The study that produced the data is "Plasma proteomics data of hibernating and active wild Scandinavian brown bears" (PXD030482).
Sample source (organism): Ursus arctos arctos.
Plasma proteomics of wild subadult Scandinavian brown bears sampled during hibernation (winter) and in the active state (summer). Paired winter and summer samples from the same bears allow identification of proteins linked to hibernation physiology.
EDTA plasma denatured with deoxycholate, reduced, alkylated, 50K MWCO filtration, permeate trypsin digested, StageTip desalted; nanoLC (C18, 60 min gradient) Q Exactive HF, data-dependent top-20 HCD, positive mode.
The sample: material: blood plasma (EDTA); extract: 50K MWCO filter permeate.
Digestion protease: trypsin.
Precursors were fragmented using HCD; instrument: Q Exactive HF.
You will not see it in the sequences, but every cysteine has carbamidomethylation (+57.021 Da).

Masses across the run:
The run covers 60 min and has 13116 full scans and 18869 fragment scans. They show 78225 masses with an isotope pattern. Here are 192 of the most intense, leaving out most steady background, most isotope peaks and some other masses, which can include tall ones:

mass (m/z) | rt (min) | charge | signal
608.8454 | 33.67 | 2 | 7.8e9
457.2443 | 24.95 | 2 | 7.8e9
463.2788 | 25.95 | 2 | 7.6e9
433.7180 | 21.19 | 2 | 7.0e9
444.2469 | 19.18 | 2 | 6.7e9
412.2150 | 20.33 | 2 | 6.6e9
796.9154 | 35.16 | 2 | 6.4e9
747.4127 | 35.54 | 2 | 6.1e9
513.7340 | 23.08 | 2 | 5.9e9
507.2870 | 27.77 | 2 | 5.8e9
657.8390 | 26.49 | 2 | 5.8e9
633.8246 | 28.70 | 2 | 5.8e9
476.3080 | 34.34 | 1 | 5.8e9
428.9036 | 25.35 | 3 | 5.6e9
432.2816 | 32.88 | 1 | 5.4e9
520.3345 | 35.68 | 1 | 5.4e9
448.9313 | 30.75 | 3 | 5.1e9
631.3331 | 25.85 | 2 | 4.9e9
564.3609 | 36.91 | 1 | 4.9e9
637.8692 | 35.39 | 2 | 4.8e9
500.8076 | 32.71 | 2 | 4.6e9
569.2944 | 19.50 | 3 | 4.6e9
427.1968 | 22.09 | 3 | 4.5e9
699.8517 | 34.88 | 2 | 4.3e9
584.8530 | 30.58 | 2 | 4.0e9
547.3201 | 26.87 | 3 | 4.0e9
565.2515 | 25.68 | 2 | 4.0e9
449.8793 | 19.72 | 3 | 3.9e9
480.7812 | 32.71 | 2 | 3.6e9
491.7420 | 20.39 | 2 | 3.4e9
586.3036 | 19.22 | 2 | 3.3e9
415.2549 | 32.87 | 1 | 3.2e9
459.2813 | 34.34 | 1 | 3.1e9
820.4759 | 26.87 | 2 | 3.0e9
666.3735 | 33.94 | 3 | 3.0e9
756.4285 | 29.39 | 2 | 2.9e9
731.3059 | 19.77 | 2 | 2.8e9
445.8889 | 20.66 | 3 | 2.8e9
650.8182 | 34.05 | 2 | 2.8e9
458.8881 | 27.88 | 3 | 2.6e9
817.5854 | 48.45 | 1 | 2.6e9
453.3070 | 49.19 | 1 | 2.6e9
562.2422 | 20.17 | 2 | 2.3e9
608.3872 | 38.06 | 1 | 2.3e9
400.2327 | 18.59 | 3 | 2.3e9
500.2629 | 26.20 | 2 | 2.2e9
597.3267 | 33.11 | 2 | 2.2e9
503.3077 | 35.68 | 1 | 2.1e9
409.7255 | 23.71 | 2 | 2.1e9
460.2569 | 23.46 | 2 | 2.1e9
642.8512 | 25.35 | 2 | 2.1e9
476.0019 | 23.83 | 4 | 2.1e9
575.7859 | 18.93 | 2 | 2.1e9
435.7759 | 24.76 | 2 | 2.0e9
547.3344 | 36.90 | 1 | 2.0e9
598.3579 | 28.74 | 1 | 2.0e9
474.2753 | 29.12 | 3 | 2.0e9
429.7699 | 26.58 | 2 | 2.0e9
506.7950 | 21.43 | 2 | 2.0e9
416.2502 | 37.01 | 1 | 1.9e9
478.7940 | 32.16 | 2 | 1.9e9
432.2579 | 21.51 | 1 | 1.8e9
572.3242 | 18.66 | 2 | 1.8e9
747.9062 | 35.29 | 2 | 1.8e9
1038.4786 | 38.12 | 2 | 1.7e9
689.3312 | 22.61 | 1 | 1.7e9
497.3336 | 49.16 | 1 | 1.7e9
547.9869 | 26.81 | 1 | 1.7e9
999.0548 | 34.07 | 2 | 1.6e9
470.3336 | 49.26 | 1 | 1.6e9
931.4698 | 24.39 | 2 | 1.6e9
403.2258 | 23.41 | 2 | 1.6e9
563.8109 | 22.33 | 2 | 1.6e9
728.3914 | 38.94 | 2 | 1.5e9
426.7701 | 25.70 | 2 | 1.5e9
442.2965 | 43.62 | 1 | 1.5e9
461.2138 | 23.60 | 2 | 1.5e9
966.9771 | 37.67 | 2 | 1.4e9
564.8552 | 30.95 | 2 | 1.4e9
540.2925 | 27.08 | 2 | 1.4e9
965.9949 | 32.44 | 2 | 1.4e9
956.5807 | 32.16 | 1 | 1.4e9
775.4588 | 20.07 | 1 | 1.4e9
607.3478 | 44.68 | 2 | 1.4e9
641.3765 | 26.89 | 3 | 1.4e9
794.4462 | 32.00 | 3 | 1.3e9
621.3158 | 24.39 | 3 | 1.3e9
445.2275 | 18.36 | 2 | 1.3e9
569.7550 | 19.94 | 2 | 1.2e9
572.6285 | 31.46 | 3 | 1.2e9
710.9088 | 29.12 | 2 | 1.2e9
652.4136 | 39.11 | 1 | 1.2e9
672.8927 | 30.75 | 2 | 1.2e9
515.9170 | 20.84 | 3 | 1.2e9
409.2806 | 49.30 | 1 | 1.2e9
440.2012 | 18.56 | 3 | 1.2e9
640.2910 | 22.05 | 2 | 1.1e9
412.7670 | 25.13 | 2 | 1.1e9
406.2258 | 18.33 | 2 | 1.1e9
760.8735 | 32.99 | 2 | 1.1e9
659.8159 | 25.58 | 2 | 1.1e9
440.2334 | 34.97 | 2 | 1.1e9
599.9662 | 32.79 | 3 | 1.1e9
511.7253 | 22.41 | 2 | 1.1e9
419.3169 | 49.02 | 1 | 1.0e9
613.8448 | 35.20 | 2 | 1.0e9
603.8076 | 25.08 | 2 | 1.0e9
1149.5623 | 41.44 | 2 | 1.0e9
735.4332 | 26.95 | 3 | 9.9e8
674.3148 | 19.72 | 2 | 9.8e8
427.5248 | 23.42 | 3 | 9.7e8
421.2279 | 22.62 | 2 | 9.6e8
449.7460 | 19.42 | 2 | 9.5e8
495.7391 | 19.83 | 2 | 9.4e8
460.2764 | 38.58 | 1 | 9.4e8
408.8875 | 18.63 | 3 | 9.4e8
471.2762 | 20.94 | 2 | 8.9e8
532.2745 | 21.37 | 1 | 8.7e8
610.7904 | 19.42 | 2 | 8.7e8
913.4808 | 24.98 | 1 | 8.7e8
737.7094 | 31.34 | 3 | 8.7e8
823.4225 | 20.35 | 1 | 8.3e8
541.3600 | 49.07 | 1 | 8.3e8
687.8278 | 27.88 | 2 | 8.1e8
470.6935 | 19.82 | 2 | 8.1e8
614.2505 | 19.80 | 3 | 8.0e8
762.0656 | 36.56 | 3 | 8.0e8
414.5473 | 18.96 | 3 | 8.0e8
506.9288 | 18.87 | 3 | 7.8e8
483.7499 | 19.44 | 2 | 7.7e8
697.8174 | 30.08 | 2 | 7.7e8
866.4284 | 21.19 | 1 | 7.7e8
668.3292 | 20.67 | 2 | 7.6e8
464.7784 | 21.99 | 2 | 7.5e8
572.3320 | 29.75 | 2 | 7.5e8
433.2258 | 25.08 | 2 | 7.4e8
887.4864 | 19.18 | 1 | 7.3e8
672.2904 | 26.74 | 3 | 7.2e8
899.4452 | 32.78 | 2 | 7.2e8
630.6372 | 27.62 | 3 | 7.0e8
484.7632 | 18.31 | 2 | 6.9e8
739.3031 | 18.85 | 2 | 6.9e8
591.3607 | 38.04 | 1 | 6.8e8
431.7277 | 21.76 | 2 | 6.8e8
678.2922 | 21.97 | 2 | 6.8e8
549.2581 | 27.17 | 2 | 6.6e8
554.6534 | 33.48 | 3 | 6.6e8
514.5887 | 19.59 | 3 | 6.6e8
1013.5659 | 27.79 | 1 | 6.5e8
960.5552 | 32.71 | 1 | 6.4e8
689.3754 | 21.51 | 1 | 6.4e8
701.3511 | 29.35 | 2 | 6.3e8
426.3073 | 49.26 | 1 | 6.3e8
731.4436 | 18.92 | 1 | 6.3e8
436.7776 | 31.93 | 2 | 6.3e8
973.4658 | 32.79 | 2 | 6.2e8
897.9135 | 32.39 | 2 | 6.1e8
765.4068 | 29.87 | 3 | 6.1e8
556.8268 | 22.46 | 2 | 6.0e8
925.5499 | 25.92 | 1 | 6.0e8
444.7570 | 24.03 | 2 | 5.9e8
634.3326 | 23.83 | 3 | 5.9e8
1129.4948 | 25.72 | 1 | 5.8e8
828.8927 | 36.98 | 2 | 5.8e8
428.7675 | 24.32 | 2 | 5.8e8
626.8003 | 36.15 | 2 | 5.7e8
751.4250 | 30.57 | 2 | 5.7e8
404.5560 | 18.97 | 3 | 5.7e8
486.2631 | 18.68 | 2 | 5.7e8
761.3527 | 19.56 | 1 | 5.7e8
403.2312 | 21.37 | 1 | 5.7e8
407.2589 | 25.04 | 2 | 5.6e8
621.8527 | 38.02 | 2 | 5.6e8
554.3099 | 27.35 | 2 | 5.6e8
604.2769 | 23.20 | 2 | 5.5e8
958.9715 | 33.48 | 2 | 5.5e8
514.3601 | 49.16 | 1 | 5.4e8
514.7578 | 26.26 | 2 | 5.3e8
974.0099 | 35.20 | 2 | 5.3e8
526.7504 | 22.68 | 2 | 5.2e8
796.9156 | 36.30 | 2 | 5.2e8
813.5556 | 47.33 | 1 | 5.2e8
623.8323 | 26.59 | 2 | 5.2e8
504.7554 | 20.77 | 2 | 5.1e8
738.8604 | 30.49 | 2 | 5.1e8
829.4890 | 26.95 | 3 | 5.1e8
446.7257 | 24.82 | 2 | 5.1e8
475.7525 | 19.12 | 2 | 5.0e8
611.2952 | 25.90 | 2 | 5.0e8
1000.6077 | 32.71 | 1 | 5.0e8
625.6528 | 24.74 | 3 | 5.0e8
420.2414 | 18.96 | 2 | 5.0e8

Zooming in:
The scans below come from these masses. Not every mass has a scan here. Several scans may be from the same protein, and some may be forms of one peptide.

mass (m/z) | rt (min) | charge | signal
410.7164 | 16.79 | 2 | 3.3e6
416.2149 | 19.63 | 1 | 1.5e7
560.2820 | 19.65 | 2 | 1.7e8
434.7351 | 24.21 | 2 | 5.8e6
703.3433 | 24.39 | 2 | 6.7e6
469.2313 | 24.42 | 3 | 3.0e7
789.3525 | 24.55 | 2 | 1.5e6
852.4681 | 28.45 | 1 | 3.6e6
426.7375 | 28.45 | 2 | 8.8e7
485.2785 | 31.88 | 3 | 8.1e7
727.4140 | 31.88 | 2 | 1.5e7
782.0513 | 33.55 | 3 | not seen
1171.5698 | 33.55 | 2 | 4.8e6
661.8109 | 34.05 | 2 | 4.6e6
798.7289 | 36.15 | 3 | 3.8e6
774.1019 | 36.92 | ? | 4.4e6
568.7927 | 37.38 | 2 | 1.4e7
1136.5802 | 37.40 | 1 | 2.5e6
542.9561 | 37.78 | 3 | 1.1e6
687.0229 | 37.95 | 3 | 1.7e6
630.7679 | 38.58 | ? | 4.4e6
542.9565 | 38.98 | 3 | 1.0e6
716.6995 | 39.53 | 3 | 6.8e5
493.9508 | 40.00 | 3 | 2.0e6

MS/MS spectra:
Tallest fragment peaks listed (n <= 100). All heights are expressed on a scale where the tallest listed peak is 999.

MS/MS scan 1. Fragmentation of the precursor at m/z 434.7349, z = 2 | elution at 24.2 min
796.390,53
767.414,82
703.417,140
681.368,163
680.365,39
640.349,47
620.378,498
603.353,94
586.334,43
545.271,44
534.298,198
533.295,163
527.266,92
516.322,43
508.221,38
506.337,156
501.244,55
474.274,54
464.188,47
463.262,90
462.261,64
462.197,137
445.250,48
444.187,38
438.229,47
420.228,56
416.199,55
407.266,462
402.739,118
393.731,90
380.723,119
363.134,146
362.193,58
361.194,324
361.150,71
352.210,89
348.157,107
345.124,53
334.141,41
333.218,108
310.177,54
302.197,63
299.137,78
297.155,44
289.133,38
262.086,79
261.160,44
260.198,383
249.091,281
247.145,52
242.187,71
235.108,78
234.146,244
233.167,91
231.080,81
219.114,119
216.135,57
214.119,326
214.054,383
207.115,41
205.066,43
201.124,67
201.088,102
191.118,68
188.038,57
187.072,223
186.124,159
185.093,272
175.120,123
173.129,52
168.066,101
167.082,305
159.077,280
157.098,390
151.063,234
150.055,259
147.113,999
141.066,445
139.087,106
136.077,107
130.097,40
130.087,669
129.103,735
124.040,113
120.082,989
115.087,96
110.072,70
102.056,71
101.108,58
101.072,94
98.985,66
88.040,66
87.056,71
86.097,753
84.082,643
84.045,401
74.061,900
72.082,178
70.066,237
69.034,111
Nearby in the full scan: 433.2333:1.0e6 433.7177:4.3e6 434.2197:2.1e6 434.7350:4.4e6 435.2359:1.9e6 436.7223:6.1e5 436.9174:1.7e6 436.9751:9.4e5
Peptide matches:
  TM(+15.99)NVFLK, 99%
Source protein: Complement C3 (C3, A0A8M1FPW0, Ursus maritimus)
Fragment ions: 72.082 [imm(V)] | 74.061 [a1] | 84.082 [imm(K-NH3)] | 86.097 [imm(L/I)] | 87.056 [imm(N)] | 101.108 [imm(K)] | 120.082 [imm(F)] | 129.103 [y1-H2O] | 130.087 [y1-NH3] | 147.113 [y1] | 185.093 [b2-CH4SO] | 231.080 [b2-H2O] | 242.187 [y2-H2O] | 249.091 [b2] | 260.198 [y2] | 299.137 [b3-CH4SO] | 345.124 [b3-H2O] | 363.134 [b3] | 402.739 [precursor-CH4SO++] | 407.266 [y3] | 474.274 [internal NVFL] | 506.337 [y4] | 508.221 [internal M(+15.99)NVF] | 545.271 [b5-CH4SO] | 603.353 [y5-NH3] | 620.378 [y5] | 703.417 [y6-CH4SO] | 767.414 [y6]

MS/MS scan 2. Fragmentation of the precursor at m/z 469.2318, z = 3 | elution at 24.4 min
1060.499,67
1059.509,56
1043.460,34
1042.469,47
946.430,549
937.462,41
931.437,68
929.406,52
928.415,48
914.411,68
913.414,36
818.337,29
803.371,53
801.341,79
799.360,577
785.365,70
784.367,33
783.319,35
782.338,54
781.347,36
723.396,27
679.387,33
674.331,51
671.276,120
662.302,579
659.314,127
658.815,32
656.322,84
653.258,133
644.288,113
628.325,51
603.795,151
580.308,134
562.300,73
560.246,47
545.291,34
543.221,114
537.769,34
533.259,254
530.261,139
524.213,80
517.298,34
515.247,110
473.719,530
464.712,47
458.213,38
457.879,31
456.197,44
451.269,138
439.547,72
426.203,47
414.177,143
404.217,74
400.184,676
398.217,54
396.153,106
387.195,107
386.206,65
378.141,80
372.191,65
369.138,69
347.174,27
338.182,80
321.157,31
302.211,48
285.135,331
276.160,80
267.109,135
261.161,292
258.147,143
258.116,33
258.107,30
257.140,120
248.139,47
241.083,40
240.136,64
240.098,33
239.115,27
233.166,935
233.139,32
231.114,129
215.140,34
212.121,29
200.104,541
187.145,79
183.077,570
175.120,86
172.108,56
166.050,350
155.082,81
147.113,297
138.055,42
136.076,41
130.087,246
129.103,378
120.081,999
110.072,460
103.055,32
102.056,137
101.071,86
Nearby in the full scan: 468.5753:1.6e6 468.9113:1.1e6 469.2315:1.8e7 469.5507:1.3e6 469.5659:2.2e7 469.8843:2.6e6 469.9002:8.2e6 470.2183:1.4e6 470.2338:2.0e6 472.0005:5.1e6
Peptide matches:
  AQFIFHEEQEK, 99%
Source protein: Complement C3 (C3, A0A8M1FPW0, Ursus maritimus)
Fragment ions: 101.071 [imm(Q)] | 102.056 [imm(E)] | 110.072 [imm(H)] | 120.081 [imm(F)] | 129.103 [y1-H2O] | 130.087 [y1-NH3] | 147.113 [y1] | 172.108 [a2] | 183.077 [b2-NH3] | 200.104 [b2] | 233.166 [internal FI-CO] | 239.115 [internal HE-CO] | 240.098 [internal EQ-H2O] | 257.140 [internal FH-CO] | 258.107 [internal EQ] | 258.147 [y2-H2O] | 261.161 [internal FI] | 267.109 [internal HE] | 276.160 [y2] | 285.135 [internal FH] | 347.174 [b3] | 378.141 [internal HEE-H2O] | 386.206 [y3-H2O] | 396.153 [internal HEE] | 398.217 [internal IFH] | 400.184 [y6++] | 404.217 [y3] | 414.177 [internal FHE] | 464.712 [y7-H2O++] | 473.719 [y7++] | 515.247 [y4-H2O] | 524.213 [internal HEEQ] | 530.261 [y8++] | 533.259 [y4] | 543.221 [internal FHEE] | 545.291 [internal FIFH] | 603.795 [y9++] | 644.288 [y5-H2O] | 658.815 [y10-H2O++] | 659.314 [y10-NH3++] | 662.302 [y5] | 781.347 [y6-H2O] | 782.338 [y6-NH3] | 799.360 [y6] | 928.415 [y7-H2O] | 929.406 [y7-NH3] | 946.430 [y7] | 1059.509 [y8]

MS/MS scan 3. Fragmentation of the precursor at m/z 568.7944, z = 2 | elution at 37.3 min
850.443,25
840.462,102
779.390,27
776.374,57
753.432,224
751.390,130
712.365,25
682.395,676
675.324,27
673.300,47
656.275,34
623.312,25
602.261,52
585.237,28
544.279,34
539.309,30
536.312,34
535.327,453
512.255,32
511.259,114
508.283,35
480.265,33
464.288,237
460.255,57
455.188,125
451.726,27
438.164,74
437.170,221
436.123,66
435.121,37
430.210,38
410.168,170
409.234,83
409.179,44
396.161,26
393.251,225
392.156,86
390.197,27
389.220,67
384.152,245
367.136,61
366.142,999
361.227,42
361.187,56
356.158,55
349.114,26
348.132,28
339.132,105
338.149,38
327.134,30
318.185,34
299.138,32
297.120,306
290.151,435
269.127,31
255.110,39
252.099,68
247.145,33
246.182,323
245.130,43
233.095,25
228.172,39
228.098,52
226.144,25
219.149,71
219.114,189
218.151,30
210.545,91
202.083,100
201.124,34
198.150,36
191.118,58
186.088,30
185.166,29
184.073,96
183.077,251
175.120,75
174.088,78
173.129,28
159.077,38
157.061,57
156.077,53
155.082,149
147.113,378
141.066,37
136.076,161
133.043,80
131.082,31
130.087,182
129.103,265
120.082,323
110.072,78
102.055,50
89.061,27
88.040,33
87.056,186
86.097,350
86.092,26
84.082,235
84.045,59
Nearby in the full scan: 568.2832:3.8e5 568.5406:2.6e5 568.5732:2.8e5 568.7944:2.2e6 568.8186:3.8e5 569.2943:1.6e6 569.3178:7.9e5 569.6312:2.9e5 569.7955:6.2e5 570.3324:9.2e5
Peptide matches:
  (-17.03)-QANSAFAAFVK, 99%
Source protein: Complement C3 (C3, A0A8M1FPW0, Ursus maritimus)
Fragment ions: 84.045 [a1] | 84.082 [imm(K-NH3)] | 87.056 [imm(N)] | 120.082 [imm(F)] | 129.103 [y1-H2O] | 130.087 [y1-NH3] | 131.082 [internal SA-CO] | 141.066 [internal SA-H2O] | 147.113 [y1] | 155.082 [a2] | 159.077 [internal SA] | 174.088 [internal NS-CO] | 183.077 [b2] | 184.073 [internal NS-H2O] | 186.088 [internal AN] | 191.118 [internal AF-CO] | 202.083 [internal NS] | 219.114 [internal AF] | 219.149 [internal FV-CO] | 228.172 [y2-H2O] | 246.182 [y2] | 247.145 [internal FV] | 269.127 [a3] | 290.151 [internal AFA] | 297.120 [b3] | 356.158 [a4] | 361.187 [internal AFAA] | 366.142 [b4-H2O] | 384.152 [b4] | 389.220 [internal AAFV] | 393.251 [y3] | 438.164 [b5-NH3] | 455.188 [b5] | 464.288 [y4] | 535.327 [y5] | 585.237 [b6-NH3] | 602.261 [b6] | 656.275 [b7-NH3] | 673.300 [b7] | 682.395 [y6] | 753.432 [y7] | 840.462 [y8]

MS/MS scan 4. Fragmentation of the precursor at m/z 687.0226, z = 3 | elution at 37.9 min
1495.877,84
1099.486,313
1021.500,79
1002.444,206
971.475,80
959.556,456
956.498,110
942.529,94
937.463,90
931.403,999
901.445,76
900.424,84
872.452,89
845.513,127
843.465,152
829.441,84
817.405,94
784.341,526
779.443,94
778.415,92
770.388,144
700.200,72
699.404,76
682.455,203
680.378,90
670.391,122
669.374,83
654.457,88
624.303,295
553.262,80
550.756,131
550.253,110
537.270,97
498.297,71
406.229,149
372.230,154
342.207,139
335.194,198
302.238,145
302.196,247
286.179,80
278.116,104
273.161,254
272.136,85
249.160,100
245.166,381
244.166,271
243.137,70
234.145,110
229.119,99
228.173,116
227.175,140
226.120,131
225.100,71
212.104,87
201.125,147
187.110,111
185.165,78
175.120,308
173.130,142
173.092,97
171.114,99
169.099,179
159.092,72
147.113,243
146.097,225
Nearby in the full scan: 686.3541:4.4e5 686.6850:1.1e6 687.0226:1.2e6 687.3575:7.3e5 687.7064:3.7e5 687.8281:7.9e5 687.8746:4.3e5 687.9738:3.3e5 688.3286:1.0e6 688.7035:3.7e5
Peptide matches:
  VKVELLYNPAFCSMATSK with an M+1 precursor, 99%
Source protein: Complement C3 (C3, A0A8M1FPW0, Ursus maritimus)
Fragment ions: 147.113 [y1] | 159.092 [y3-H2O++] | 169.099 [internal PA] | 173.092 [internal AT] | 201.125 [internal VE-CO] | 212.104 [internal NP] | 227.175 [internal LL] | 228.173 [b2] | 229.119 [internal VE] | 234.145 [y2] | 278.116 [internal YN] | 335.194 [y3] | 406.229 [y4] | 537.270 [y5] | 550.253 [y10++] | 550.756 [y10++ 13C] | 624.303 [y6] | 654.457 [a6] | 682.455 [b6] | 784.341 [y7] | 845.513 [b7] | 931.403 [y8] | 942.529 [b8-NH3] | 959.556 [b8] | 971.475 [y17-NH3++] | 1002.444 [y9] | 1099.486 [y10]

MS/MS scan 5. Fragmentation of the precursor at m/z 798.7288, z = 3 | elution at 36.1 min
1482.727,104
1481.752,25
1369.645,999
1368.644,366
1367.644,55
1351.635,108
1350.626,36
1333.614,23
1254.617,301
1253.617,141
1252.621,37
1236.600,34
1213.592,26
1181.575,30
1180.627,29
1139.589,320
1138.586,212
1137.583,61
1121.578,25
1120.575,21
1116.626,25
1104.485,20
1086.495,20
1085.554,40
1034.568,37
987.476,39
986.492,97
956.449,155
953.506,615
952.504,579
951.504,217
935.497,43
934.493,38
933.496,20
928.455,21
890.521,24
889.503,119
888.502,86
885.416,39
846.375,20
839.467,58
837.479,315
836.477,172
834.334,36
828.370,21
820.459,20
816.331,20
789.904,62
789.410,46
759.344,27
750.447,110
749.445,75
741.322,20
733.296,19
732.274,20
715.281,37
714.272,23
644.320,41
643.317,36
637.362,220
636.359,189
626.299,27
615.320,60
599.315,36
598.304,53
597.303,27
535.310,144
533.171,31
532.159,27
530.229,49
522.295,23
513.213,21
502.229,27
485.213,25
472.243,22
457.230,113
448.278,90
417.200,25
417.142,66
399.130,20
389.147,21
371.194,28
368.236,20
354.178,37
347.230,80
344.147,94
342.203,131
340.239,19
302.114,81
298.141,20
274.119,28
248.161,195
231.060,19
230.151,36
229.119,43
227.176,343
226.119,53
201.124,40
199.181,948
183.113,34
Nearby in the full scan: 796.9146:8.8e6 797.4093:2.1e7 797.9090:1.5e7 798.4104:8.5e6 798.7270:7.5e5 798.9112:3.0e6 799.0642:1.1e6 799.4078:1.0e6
Peptide matches:
  IQVHYEDAPQQVFSTEFEVK, 90%
Source protein: Complement C3 (C3, A0A8M1FPW0, Ursus maritimus)
Fragment ions: 522.295 [y4] | 598.304 [y10-H2O++] | 885.416 [b7] | 928.455 [a8] | 956.449 [b8] | 986.492 [y8] | 1085.554 [y9] | 1181.575 [b10] | 1213.592 [y10]

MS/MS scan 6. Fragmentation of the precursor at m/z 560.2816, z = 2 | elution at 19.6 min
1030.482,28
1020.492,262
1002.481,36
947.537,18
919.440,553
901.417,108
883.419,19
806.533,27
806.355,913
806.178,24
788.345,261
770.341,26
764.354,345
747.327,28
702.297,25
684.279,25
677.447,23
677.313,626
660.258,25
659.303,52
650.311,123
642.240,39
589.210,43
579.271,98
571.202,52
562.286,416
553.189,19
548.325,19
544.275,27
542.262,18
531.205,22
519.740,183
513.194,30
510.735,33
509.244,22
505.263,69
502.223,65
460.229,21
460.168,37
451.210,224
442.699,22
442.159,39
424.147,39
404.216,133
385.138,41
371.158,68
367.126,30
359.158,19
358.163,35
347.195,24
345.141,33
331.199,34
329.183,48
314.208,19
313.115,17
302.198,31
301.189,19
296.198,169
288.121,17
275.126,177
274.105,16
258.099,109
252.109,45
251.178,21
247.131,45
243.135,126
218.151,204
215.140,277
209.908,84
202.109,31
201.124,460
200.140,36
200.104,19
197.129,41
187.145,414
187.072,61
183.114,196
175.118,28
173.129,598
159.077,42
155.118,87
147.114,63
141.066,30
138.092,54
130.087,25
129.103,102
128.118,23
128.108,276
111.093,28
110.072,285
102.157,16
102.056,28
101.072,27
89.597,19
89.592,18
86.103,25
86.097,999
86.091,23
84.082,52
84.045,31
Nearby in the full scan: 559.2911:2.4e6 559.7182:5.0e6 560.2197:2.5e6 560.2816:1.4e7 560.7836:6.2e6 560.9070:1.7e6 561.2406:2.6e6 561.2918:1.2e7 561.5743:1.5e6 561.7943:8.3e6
Peptide matches:
  VTIEDGTGEAK, 99%
Source protein: Complement C3 (C3, A0A8M1FPW0, Ursus maritimus)
Fragment ions: 84.045 [imm(E-H2O)] | 84.082 [imm(K-NH3)] | 86.097 [imm(L/I)] | 102.056 [imm(E)] | 129.103 [y1-H2O] | 130.087 [y1-NH3] | 141.066 [internal GT-H2O] | 147.114 [y1] | 159.077 [internal GT] | 173.129 [a2] | 183.114 [b2-H2O] | 187.072 [internal GE] | 187.145 [internal TI-CO] | 197.129 [internal TI-H2O] | 200.140 [y2-H2O] | 201.124 [b2] | 215.140 [internal TI] | 218.151 [y2] | 243.135 [internal IE] | 274.105 [internal DGT] | 288.121 [internal TGE] | 296.198 [b3-H2O] | 314.208 [b3] | 329.183 [y3-H2O] | 345.141 [internal GTGE] | 347.195 [y3] | 358.163 [internal IED] | 359.158 [internal TGEA] | 404.216 [y4] | 460.229 [y9++] | 505.263 [y5] | 544.275 [y6-H2O] | 562.286 [y6] | 659.303 [y7-H2O] | 677.313 [y7] | 788.345 [y8-H2O] | 806.355 [y8] | 919.440 [y9] | 1002.481 [y10-H2O] | 1020.492 [y10]

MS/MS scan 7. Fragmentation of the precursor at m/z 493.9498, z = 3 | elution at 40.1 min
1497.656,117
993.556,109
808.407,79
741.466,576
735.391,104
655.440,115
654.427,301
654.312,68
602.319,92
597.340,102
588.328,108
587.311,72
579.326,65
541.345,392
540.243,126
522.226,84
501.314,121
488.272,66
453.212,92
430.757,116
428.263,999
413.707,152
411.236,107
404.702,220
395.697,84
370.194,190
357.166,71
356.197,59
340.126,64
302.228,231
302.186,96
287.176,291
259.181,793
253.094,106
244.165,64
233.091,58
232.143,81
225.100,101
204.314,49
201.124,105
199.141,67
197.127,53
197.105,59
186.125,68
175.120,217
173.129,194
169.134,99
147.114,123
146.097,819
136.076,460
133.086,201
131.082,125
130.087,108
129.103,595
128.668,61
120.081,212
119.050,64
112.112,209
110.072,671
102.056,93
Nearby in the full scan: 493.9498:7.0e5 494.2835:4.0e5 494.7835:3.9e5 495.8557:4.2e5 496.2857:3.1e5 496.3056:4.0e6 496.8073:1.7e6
Peptide matches:
  (+26.02)-IFTVDHSLLPVGR, 85%
Source protein: Complement C3 (C3, A0A8M1FPW0, Ursus maritimus)
Fragment ions: 110.072 [imm(H)] | 112.112 [a1] | 120.081 [imm(F)] | 169.134 [internal PV-CO] | 173.129 [internal TV-CO] | 175.120 [y1] | 197.105 [internal HS-CO] | 197.127 [internal PV] | 201.124 [internal TV] | 225.100 [internal HS] | 232.143 [y2] | 253.094 [internal DH] | 259.181 [a2] | 287.176 [b2] | 340.126 [internal DHS] | 370.194 [b6++] | 404.702 [b7-H2O++] | 411.236 [y4-NH3] | 413.707 [b7++] | 428.263 [y4] | 430.757 [y8-H2O++] | 453.212 [internal TVDH] | 488.272 [precursor-NH3+++] | 541.345 [y5] | 588.328 [y11-H2O++] | 597.340 [y11++] | 602.319 [b5] | 654.427 [y6] | 741.466 [y7] | 808.407 [b7-H2O] | 993.556 [y9]

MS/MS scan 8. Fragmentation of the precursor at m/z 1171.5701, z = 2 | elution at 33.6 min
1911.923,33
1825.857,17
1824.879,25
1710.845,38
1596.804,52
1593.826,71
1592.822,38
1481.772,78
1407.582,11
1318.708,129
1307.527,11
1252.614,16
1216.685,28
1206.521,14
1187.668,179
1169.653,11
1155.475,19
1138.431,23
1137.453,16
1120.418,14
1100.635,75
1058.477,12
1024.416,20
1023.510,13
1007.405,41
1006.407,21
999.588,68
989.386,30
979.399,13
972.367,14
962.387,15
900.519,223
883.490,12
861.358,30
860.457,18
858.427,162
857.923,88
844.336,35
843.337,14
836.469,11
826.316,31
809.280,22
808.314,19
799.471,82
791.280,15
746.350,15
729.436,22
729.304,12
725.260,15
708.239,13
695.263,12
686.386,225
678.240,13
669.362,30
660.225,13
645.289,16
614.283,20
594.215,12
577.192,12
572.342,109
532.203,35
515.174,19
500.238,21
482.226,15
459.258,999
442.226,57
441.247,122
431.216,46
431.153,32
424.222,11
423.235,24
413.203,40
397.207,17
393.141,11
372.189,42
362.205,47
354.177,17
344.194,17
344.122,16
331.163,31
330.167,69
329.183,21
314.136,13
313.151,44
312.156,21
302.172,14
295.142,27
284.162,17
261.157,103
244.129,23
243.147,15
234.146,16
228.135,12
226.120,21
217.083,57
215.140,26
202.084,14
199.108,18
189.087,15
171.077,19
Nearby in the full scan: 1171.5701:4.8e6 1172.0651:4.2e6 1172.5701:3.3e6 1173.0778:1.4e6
Peptide matches:
  TDLTSNNDYMSTVTINIPTNK, 99%
Source protein: Complement C3 (C3, A0A8M1FPW0, Ursus maritimus)
Fragment ions: 189.087 [a2] | 199.108 [internal PT] | 202.084 [internal SN] | 215.140 [internal LT] | 217.083 [b2] | 228.135 [internal IN] | 243.147 [y2-H2O] | 244.129 [y2-NH3] | 261.157 [y2] | 295.142 [internal PTN-H2O] | 302.172 [a3] | 312.156 [b3-H2O] | 313.151 [internal PTN] | 329.183 [internal TIN] | 330.167 [b3] | 344.122 [internal NND] | 344.194 [y3-H2O] | 362.205 [y3] | 393.141 [internal NDY] | 413.203 [b4-H2O] | 431.153 [internal SNND] | 431.216 [b4] | 441.247 [y4-H2O] | 459.258 [y4] | 500.238 [b5-H2O] | 572.342 [y5] | 614.283 [b6-H2O] | 669.362 [y6-NH3] | 686.386 [y6] | 729.304 [b7-NH3] | 799.471 [y7] | 844.336 [b8-NH3] | 861.358 [b8] | 883.490 [y8-NH3] | 900.519 [y8] | 999.588 [y9] | 1006.407 [b9-H2O] | 1007.405 [b9-NH3] | 1100.635 [y10] | 1137.453 [b10-H2O] | 1138.431 [b10-NH3] | 1155.475 [b10] | 1169.653 [y11-H2O] | 1187.668 [y11] | 1318.708 [y12] | 1481.772 [y13] | 1596.804 [y14] | 1710.845 [y15] | 1824.879 [y16] | 1911.923 [y17]

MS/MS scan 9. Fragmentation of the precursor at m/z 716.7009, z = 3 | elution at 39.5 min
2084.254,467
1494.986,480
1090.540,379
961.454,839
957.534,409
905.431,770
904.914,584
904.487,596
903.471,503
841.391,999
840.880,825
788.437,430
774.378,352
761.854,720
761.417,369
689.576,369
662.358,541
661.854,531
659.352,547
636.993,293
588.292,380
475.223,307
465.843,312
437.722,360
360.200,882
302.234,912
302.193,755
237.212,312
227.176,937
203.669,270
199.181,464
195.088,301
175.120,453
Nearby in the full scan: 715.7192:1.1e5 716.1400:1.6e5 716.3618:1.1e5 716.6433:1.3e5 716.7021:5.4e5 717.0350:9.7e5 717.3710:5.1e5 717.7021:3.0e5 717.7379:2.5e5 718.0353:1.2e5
Peptide matches:
  ILLQGTPVAQMAEDAIDANR with a sodium ion in place of a proton (+21.982 Da) (unlocalised), 40%
Source protein: Complement C3 (C3, A0A8M1FPW0, Ursus maritimus), if the peptide is right
Fragment ions: 175.120 [y1] | 199.181 [a2] | 227.176 [b2] | 360.200 [y3] | 475.223 [y4] | 659.352 [y6] | 761.854 [y14++] | 774.378 [y7] | 840.880 [y16++] | 904.914 [y17++] | 961.454 [y18++]

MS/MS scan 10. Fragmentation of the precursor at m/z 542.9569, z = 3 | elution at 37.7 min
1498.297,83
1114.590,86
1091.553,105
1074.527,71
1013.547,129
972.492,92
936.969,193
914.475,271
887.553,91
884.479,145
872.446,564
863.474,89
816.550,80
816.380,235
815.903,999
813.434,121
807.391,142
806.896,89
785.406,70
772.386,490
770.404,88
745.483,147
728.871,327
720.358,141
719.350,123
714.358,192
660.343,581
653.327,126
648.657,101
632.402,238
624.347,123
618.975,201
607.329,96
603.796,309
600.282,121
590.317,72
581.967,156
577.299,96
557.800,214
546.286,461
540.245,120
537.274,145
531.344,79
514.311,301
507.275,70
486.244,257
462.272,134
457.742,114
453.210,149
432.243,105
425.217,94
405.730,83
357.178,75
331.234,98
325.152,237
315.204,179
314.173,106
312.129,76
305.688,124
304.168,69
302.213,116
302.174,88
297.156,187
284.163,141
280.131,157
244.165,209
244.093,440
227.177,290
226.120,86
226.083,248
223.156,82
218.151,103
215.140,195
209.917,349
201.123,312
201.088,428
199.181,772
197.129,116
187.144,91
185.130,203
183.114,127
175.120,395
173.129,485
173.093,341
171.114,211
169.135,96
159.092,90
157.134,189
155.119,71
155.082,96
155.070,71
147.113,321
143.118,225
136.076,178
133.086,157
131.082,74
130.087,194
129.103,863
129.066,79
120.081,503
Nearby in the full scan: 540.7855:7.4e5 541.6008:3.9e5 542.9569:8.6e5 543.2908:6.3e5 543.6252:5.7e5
Peptide matches:
  ENVAVTVTVHDFPAK, 99%
Source protein: Complement C3 (C3, A0A8M1FPW0, Ursus maritimus)
Fragment ions: 120.081 [imm(F)] | 129.103 [y1-H2O] | 130.087 [y1-NH3] | 147.113 [y1] | 201.123 [y2-NH3] | 218.151 [y2] | 226.083 [b2-H2O] | 244.093 [b2] | 284.163 [internal TVT-H2O] | 302.174 [internal TVT] | 315.204 [y3] | 325.152 [b3-H2O] | 453.210 [internal TVHD] | 457.742 [y8++] | 462.272 [y4] | 507.275 [y9++] | 557.800 [y10++] | 577.299 [y5] | 607.329 [y11++] | 714.358 [y6] | 813.434 [y7] | 914.475 [y8] | 1013.547 [y9] | 1114.590 [y10]

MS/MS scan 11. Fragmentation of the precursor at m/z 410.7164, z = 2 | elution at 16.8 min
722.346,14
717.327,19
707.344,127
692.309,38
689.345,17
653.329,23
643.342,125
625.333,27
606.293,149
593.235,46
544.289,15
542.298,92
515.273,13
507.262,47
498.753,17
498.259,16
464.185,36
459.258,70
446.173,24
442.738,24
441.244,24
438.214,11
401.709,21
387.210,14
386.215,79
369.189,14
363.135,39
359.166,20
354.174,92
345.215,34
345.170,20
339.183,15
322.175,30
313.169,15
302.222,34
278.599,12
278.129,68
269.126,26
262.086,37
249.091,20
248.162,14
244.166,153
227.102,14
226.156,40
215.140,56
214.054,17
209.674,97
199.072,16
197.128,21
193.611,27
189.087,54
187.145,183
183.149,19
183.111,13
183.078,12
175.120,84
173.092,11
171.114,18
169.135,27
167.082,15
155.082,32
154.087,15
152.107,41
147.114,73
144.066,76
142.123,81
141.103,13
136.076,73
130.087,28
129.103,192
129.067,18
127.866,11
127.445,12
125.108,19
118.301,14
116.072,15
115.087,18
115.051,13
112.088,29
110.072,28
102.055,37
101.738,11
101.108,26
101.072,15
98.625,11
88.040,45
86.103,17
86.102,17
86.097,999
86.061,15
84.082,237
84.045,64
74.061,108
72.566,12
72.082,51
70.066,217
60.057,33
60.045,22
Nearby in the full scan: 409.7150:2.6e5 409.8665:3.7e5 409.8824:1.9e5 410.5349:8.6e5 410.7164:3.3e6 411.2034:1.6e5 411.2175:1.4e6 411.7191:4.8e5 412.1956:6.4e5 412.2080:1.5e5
Peptide matches:
  LTM(+15.99)NTPK, 99%
Source protein: Complement C3 (C3, A0A8M1FPW0, Ursus maritimus)
Fragment ions: 70.066 [imm(P)] | 74.061 [imm(T)] | 84.082 [imm(K-NH3)] | 86.097 [imm(L/I)] | 101.108 [imm(K)] | 129.103 [y1-H2O] | 130.087 [y1-NH3] | 147.114 [y1] | 187.145 [a2] | 197.128 [b2-H2O] | 215.140 [b2] | 226.156 [y2-H2O] | 244.166 [y2] | 249.091 [internal TM(+15.99)] | 262.086 [internal M(+15.99)N] | 322.175 [y6-CH4SO++] | 345.170 [y6-H2O++] | 345.215 [y3] | 354.174 [y6++] | 363.135 [internal TM(+15.99)N] | 401.709 [precursor-H2O++] | 441.244 [y4-H2O] | 459.258 [y4] | 464.185 [internal TM(+15.99)NT] | 542.298 [y5-CH4SO] | 606.293 [y5] | 643.342 [y6-CH4SO] | 707.344 [y6]

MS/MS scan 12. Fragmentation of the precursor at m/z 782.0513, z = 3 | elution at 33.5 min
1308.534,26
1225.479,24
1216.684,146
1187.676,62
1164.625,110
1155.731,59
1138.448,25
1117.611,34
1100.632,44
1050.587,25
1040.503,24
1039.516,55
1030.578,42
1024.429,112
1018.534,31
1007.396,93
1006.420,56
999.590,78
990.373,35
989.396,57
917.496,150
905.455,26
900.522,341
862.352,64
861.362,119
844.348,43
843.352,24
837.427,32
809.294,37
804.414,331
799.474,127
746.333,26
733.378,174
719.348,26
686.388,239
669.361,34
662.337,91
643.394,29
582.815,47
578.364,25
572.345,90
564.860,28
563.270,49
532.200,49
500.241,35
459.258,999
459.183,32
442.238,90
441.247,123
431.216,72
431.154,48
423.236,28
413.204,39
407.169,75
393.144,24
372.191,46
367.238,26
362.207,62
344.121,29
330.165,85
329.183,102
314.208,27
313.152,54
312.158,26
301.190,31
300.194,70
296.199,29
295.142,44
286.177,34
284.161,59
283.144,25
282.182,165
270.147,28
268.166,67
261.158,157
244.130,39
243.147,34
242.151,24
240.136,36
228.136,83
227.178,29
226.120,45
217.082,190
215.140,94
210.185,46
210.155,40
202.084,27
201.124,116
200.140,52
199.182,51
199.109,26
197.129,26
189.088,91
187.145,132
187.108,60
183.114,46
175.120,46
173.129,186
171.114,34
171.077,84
Peptide matches:
  TDLTSNNDYMSTVTINIPTNK with an M+2 precursor, 99%
Source protein: Complement C3 (C3, A0A8M1FPW0, Ursus maritimus)
Fragment ions: 171.114 [internal PT-CO] | 173.129 [internal TV-CO] | 183.114 [internal TV-H2O] | 187.145 [internal LT-CO] | 189.088 [a2] | 197.129 [internal LT-H2O] | 199.109 [internal PT] | 200.140 [internal IN-CO] | 201.124 [internal TV] | 202.084 [internal SN] | 215.140 [internal LT] | 217.082 [b2] | 228.136 [internal IN] | 243.147 [y2-H2O] | 244.130 [y2-NH3] | 261.158 [y2] | 295.142 [internal PTN-H2O] | 296.199 [internal VTI-H2O] | 312.158 [b3-H2O] | 313.152 [internal PTN] | 314.208 [internal VTI] | 329.183 [internal TIN] | 330.165 [b3] | 344.121 [internal NND] | 362.207 [y3] | 393.144 [internal NDY] | 413.204 [b4-H2O] | 431.154 [internal SNND] | 431.216 [b4] | 441.247 [y4-H2O] | 442.238 [y4-NH3] | 459.258 [y4] | 500.241 [b5-H2O] | 572.345 [y5] | 669.361 [y6-NH3] | 686.388 [y6] | 746.333 [b7] | 799.474 [y7] | 843.352 [b8-H2O] | 844.348 [b8-NH3] | 861.362 [b8] | 900.522 [y8] | 999.590 [y9] | 1006.420 [b9-H2O] | 1007.396 [b9-NH3] | 1024.429 [b9] | 1100.632 [y10] | 1138.448 [b10-NH3] | 1187.676 [y11] | 1225.479 [b11-NH3]

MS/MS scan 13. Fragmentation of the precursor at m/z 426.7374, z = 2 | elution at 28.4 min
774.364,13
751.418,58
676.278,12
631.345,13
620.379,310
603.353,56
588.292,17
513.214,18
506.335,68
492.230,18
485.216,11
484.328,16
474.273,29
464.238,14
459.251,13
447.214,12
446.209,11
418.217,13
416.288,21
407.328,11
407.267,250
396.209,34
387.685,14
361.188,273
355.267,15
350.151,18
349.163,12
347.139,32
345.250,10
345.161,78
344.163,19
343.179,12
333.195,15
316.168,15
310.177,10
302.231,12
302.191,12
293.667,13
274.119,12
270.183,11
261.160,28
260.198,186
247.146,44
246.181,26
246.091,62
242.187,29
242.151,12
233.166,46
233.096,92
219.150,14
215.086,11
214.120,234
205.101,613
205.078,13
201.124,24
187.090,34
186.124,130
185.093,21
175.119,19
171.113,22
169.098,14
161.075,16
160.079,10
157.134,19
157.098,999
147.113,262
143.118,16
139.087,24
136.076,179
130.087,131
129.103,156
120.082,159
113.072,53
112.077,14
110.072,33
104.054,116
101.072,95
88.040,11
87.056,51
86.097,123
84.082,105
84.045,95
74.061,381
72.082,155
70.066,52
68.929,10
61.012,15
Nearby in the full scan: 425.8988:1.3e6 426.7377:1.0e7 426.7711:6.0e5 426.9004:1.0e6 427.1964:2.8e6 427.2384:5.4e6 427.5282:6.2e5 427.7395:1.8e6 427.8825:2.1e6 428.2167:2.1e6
Relative to scan 1, this peptide measures about 16.00 Da lighter. The peaks in common include scan 1's y1, y2, y3, y4 and y5. Moved by the same mass: scan 1's b2 to 233.096, b3 to 347.139, y6 to 751.418.
Peptide matches:
  TMNVFLK, 99%
Source protein: Complement C3 (C3, A0A8M1FPW0, Ursus maritimus)
Fragment ions: 72.082 [imm(V)] | 74.061 [a1] | 84.082 [imm(K-NH3)] | 86.097 [imm(L/I)] | 87.056 [imm(N)] | 104.054 [imm(M)] | 120.082 [imm(F)] | 129.103 [y1-H2O] | 130.087 [y1-NH3] | 147.113 [y1] | 186.124 [internal NV-CO] | 205.101 [a2] | 214.120 [internal NV] | 215.086 [b2-H2O] | 219.150 [internal VF-CO] | 233.096 [b2] | 233.166 [internal FL-CO] | 242.187 [y2-H2O] | 246.091 [internal MN] | 247.146 [internal VF] | 260.198 [y2] | 261.160 [internal FL] | 345.161 [internal MNV] | 347.139 [b3] | 361.188 [internal NVF] | 407.267 [y3] | 418.217 [a4] | 446.209 [b4] | 474.273 [internal NVFL] | 492.230 [internal MNVF] | 506.335 [y4] | 603.353 [y5-NH3] | 620.379 [y5] | 751.418 [y6]

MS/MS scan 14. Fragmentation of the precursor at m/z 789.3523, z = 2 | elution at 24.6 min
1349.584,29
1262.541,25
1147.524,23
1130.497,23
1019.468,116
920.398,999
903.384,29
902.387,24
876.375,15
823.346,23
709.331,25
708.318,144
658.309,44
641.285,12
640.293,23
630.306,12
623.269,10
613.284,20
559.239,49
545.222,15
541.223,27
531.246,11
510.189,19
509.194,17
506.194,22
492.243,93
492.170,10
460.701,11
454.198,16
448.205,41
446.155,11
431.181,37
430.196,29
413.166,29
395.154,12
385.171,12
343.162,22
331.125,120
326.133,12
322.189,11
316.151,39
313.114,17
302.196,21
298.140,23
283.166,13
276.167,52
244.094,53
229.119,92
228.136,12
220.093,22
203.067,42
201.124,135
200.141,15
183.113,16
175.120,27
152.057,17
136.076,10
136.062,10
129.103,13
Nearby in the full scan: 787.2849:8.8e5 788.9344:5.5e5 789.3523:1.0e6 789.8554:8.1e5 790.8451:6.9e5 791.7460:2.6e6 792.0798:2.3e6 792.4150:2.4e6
Peptide matches:
  DLSDQVPDTDSETR, 99%
Source protein: Complement C3 (C3, A0A8M1FPW0, Ursus maritimus)
Fragment ions: 175.120 [y1] | 200.141 [internal QV-CO] | 201.124 [a2] | 203.067 [internal SD] | 228.136 [internal QV] | 229.119 [b2] | 244.094 [internal DQ] | 276.167 [y2] | 298.140 [b3-H2O] | 313.114 [internal SDQ-H2O] | 316.151 [b3] | 331.125 [internal SDQ] | 343.162 [internal DQV] | 413.166 [b4-H2O] | 430.196 [internal SDQV] | 431.181 [b4] | 460.701 [y8++] | 492.243 [y4] | 531.246 [a5] | 541.223 [b5-H2O] | 559.239 [b5] | 623.269 [y11-NH3++] | 640.293 [b6-H2O] | 641.285 [b6-NH3] | 658.309 [b6] | 708.318 [y6] | 823.346 [y7] | 902.387 [y8-H2O] | 920.398 [y8] | 1019.468 [y9] | 1130.497 [y10-NH3] | 1147.524 [y10] | 1349.584 [y12]

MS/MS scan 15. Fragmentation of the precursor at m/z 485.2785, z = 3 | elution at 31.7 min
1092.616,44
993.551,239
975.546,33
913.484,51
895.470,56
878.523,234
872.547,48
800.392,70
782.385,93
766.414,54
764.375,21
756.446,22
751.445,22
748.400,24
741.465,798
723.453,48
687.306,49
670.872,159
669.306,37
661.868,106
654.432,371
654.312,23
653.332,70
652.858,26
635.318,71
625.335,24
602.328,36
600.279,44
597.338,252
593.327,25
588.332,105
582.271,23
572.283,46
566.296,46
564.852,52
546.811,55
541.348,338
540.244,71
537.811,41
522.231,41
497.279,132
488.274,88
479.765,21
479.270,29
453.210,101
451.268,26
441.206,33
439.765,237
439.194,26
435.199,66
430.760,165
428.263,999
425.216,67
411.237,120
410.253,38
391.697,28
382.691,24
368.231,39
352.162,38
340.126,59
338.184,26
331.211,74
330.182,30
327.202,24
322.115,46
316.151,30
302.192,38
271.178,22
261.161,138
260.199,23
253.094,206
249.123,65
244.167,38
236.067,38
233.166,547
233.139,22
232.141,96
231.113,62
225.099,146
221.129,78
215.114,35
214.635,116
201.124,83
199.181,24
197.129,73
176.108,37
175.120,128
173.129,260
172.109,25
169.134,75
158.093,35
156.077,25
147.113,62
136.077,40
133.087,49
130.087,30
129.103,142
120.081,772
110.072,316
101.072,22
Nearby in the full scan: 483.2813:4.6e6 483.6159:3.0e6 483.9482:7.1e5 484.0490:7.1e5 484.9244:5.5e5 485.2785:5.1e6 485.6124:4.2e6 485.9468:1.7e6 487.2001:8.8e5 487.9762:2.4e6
Compared with scan 7, the neutral mass is about 26.01 Da lighter. The peaks in common include scan 7's y1, y2, y4, y5, y6, y7, y9 and y11++. Shifted by that mass: that scan's b2 to 261.161.
Peptide matches:
  IFTVDHSLLPVGR, 99%
Source protein: Complement C3 (C3, A0A8M1FPW0, Ursus maritimus)
Fragment ions: 110.072 [imm(H)] | 120.081 [imm(F)] | 158.093 [y1-NH3] | 169.134 [internal PV-CO] | 173.129 [internal TV-CO] | 175.120 [y1] | 197.129 [internal PV] | 201.124 [internal TV] | 214.635 [y4++] | 215.114 [y2-NH3] | 221.129 [internal FT-CO] | 225.099 [internal HS] | 231.113 [internal FT-H2O] | 232.141 [y2] | 233.166 [a2] | 249.123 [internal FT] | 253.094 [internal DH] | 261.161 [b2] | 271.178 [y5++] | 316.151 [internal TVD] | 322.115 [internal DHS-H2O] | 331.211 [y3] | 338.184 [internal HSL] | 340.126 [internal DHS] | 352.162 [internal VDH] | 391.697 [b7-H2O++] | 410.253 [y4-H2O] | 411.237 [y4-NH3] | 428.263 [y4] | 430.760 [y8-H2O++] | 439.194 [internal VDHS] | 439.765 [y8++] | 451.268 [internal HSLL] | 453.210 [internal TVDH] | 479.270 [precursor-H2O+++] | 488.274 [y9-H2O++] | 497.279 [y9++] | 537.811 [y10-H2O++] | 541.348 [y5] | 546.811 [y10++] | 588.332 [y11-H2O++] | 597.338 [y11++] | 654.432 [y6] | 661.868 [y12-H2O++] | 670.872 [y12++] | 723.453 [y7-H2O] | 741.465 [y7] | 782.385 [b7-H2O] | 800.392 [b7] | 878.523 [y8] | 895.470 [b8-H2O] | 913.484 [b8] | 975.546 [y9-H2O] | 993.551 [y9] | 1092.616 [y10]

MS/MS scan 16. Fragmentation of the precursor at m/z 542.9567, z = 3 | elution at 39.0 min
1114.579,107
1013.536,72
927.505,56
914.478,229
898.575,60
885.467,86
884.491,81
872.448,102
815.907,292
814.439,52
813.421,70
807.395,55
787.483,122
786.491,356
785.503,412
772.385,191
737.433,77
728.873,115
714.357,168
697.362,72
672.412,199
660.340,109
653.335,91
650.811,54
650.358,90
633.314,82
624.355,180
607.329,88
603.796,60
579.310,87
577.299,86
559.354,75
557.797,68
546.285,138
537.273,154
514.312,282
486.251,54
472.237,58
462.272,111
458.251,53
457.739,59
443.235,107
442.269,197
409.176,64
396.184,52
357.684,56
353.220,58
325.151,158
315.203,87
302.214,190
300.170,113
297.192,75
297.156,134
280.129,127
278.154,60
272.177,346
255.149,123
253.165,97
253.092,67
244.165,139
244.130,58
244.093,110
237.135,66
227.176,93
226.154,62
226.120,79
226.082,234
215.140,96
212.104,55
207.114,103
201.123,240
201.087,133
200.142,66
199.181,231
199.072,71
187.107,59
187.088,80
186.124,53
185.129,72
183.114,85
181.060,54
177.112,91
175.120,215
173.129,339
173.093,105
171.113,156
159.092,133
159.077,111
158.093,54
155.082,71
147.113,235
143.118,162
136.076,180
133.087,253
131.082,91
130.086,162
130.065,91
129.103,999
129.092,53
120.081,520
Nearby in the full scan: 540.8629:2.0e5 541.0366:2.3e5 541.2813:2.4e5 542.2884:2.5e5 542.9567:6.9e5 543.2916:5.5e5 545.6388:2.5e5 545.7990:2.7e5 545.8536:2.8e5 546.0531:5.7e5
Same precursor as scan 10. Recurring here: scan 10's y6, y7, y8, y8++, y9, y10, y10++ and y11++.
Peptide matches:
  ENVAVTVTVHDFPAK, 98%
Source protein: Complement C3 (C3, A0A8M1FPW0, Ursus maritimus)
Fragment ions: 120.081 [imm(F)] | 129.103 [y1-H2O] | 130.086 [y1-NH3] | 147.113 [y1] | 201.123 [y2-NH3] | 226.082 [b2-H2O] | 244.093 [b2] | 297.192 [y3-H2O] | 315.203 [y3] | 325.151 [b3-H2O] | 357.684 [y6++] | 396.184 [b4-H2O] | 457.739 [y8++] | 462.272 [y4] | 537.273 [precursor-NH3+++] | 557.797 [y10++] | 577.299 [y5] | 607.329 [y11++] | 714.357 [y6] | 813.421 [y7] | 814.439 [b8] | 914.478 [y8] | 1013.536 [y9] | 1114.579 [y10]

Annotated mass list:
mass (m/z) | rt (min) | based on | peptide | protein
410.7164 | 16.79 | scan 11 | LTM(+15.99)NTPK | Complement C3 (A0A8M1FPW0)
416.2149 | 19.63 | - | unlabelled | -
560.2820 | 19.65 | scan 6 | VTIEDGTGEAK | Complement C3 (A0A8M1FPW0)
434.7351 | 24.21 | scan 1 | TM(+15.99)NVFLK | Complement C3 (A0A8M1FPW0)
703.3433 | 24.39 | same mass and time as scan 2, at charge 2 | AQFIFHEEQEK | Complement C3 (A0A8M1FPW0)
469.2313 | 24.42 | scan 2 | AQFIFHEEQEK | Complement C3 (A0A8M1FPW0)
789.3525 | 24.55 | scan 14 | DLSDQVPDTDSETR | Complement C3 (A0A8M1FPW0)
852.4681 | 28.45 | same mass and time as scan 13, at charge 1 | TMNVFLK | Complement C3 (A0A8M1FPW0)
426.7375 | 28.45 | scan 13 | TMNVFLK | Complement C3 (A0A8M1FPW0)
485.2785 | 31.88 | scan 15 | IFTVDHSLLPVGR | Complement C3 (A0A8M1FPW0)
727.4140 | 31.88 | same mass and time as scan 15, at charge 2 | IFTVDHSLLPVGR | Complement C3 (A0A8M1FPW0)
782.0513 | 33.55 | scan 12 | TDLTSNNDYMSTVTINIPTNK with an M+2 precursor | Complement C3 (A0A8M1FPW0)
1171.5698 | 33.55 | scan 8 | TDLTSNNDYMSTVTINIPTNK | Complement C3 (A0A8M1FPW0)
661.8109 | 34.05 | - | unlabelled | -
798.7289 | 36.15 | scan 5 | IQVHYEDAPQQVFSTEFEVK | Complement C3 (A0A8M1FPW0)
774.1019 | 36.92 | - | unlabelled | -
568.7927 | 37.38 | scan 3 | (-17.03)-QANSAFAAFVK | Complement C3 (A0A8M1FPW0)
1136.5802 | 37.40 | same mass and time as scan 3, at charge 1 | (-17.03)-QANSAFAAFVK | Complement C3 (A0A8M1FPW0)
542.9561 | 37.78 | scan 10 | ENVAVTVTVHDFPAK | Complement C3 (A0A8M1FPW0)
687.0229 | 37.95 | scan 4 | VKVELLYNPAFCSMATSK with an M+1 precursor | Complement C3 (A0A8M1FPW0)
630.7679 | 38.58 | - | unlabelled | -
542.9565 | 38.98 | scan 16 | ENVAVTVTVHDFPAK | Complement C3 (A0A8M1FPW0)
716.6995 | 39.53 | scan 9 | ILLQGTPVAQMAEDAIDANR plus a sodium ion in place of a proton (+21.982 Da), site not determined (only a guess) | Complement C3 (A0A8M1FPW0), if the peptide is right
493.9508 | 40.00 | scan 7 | (+26.02)-IFTVDHSLLPVGR | Complement C3 (A0A8M1FPW0)

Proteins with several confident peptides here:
- Scans 1, 2, 3, 4, 5, 6, 7, 8, 10, 11, 12, 13, 14, 15 and 16: 11 peptides of Complement C3 (C3, A0A8M1FPW0, Ursus maritimus). These scans cover residues 52-66, 75-95, 149-161, 206-225, 291-301, 408-414, 710-720, 791-797, 863-880, 967-980 and 1062-1072 of its 1663 residues. Scan 9 may belong here too.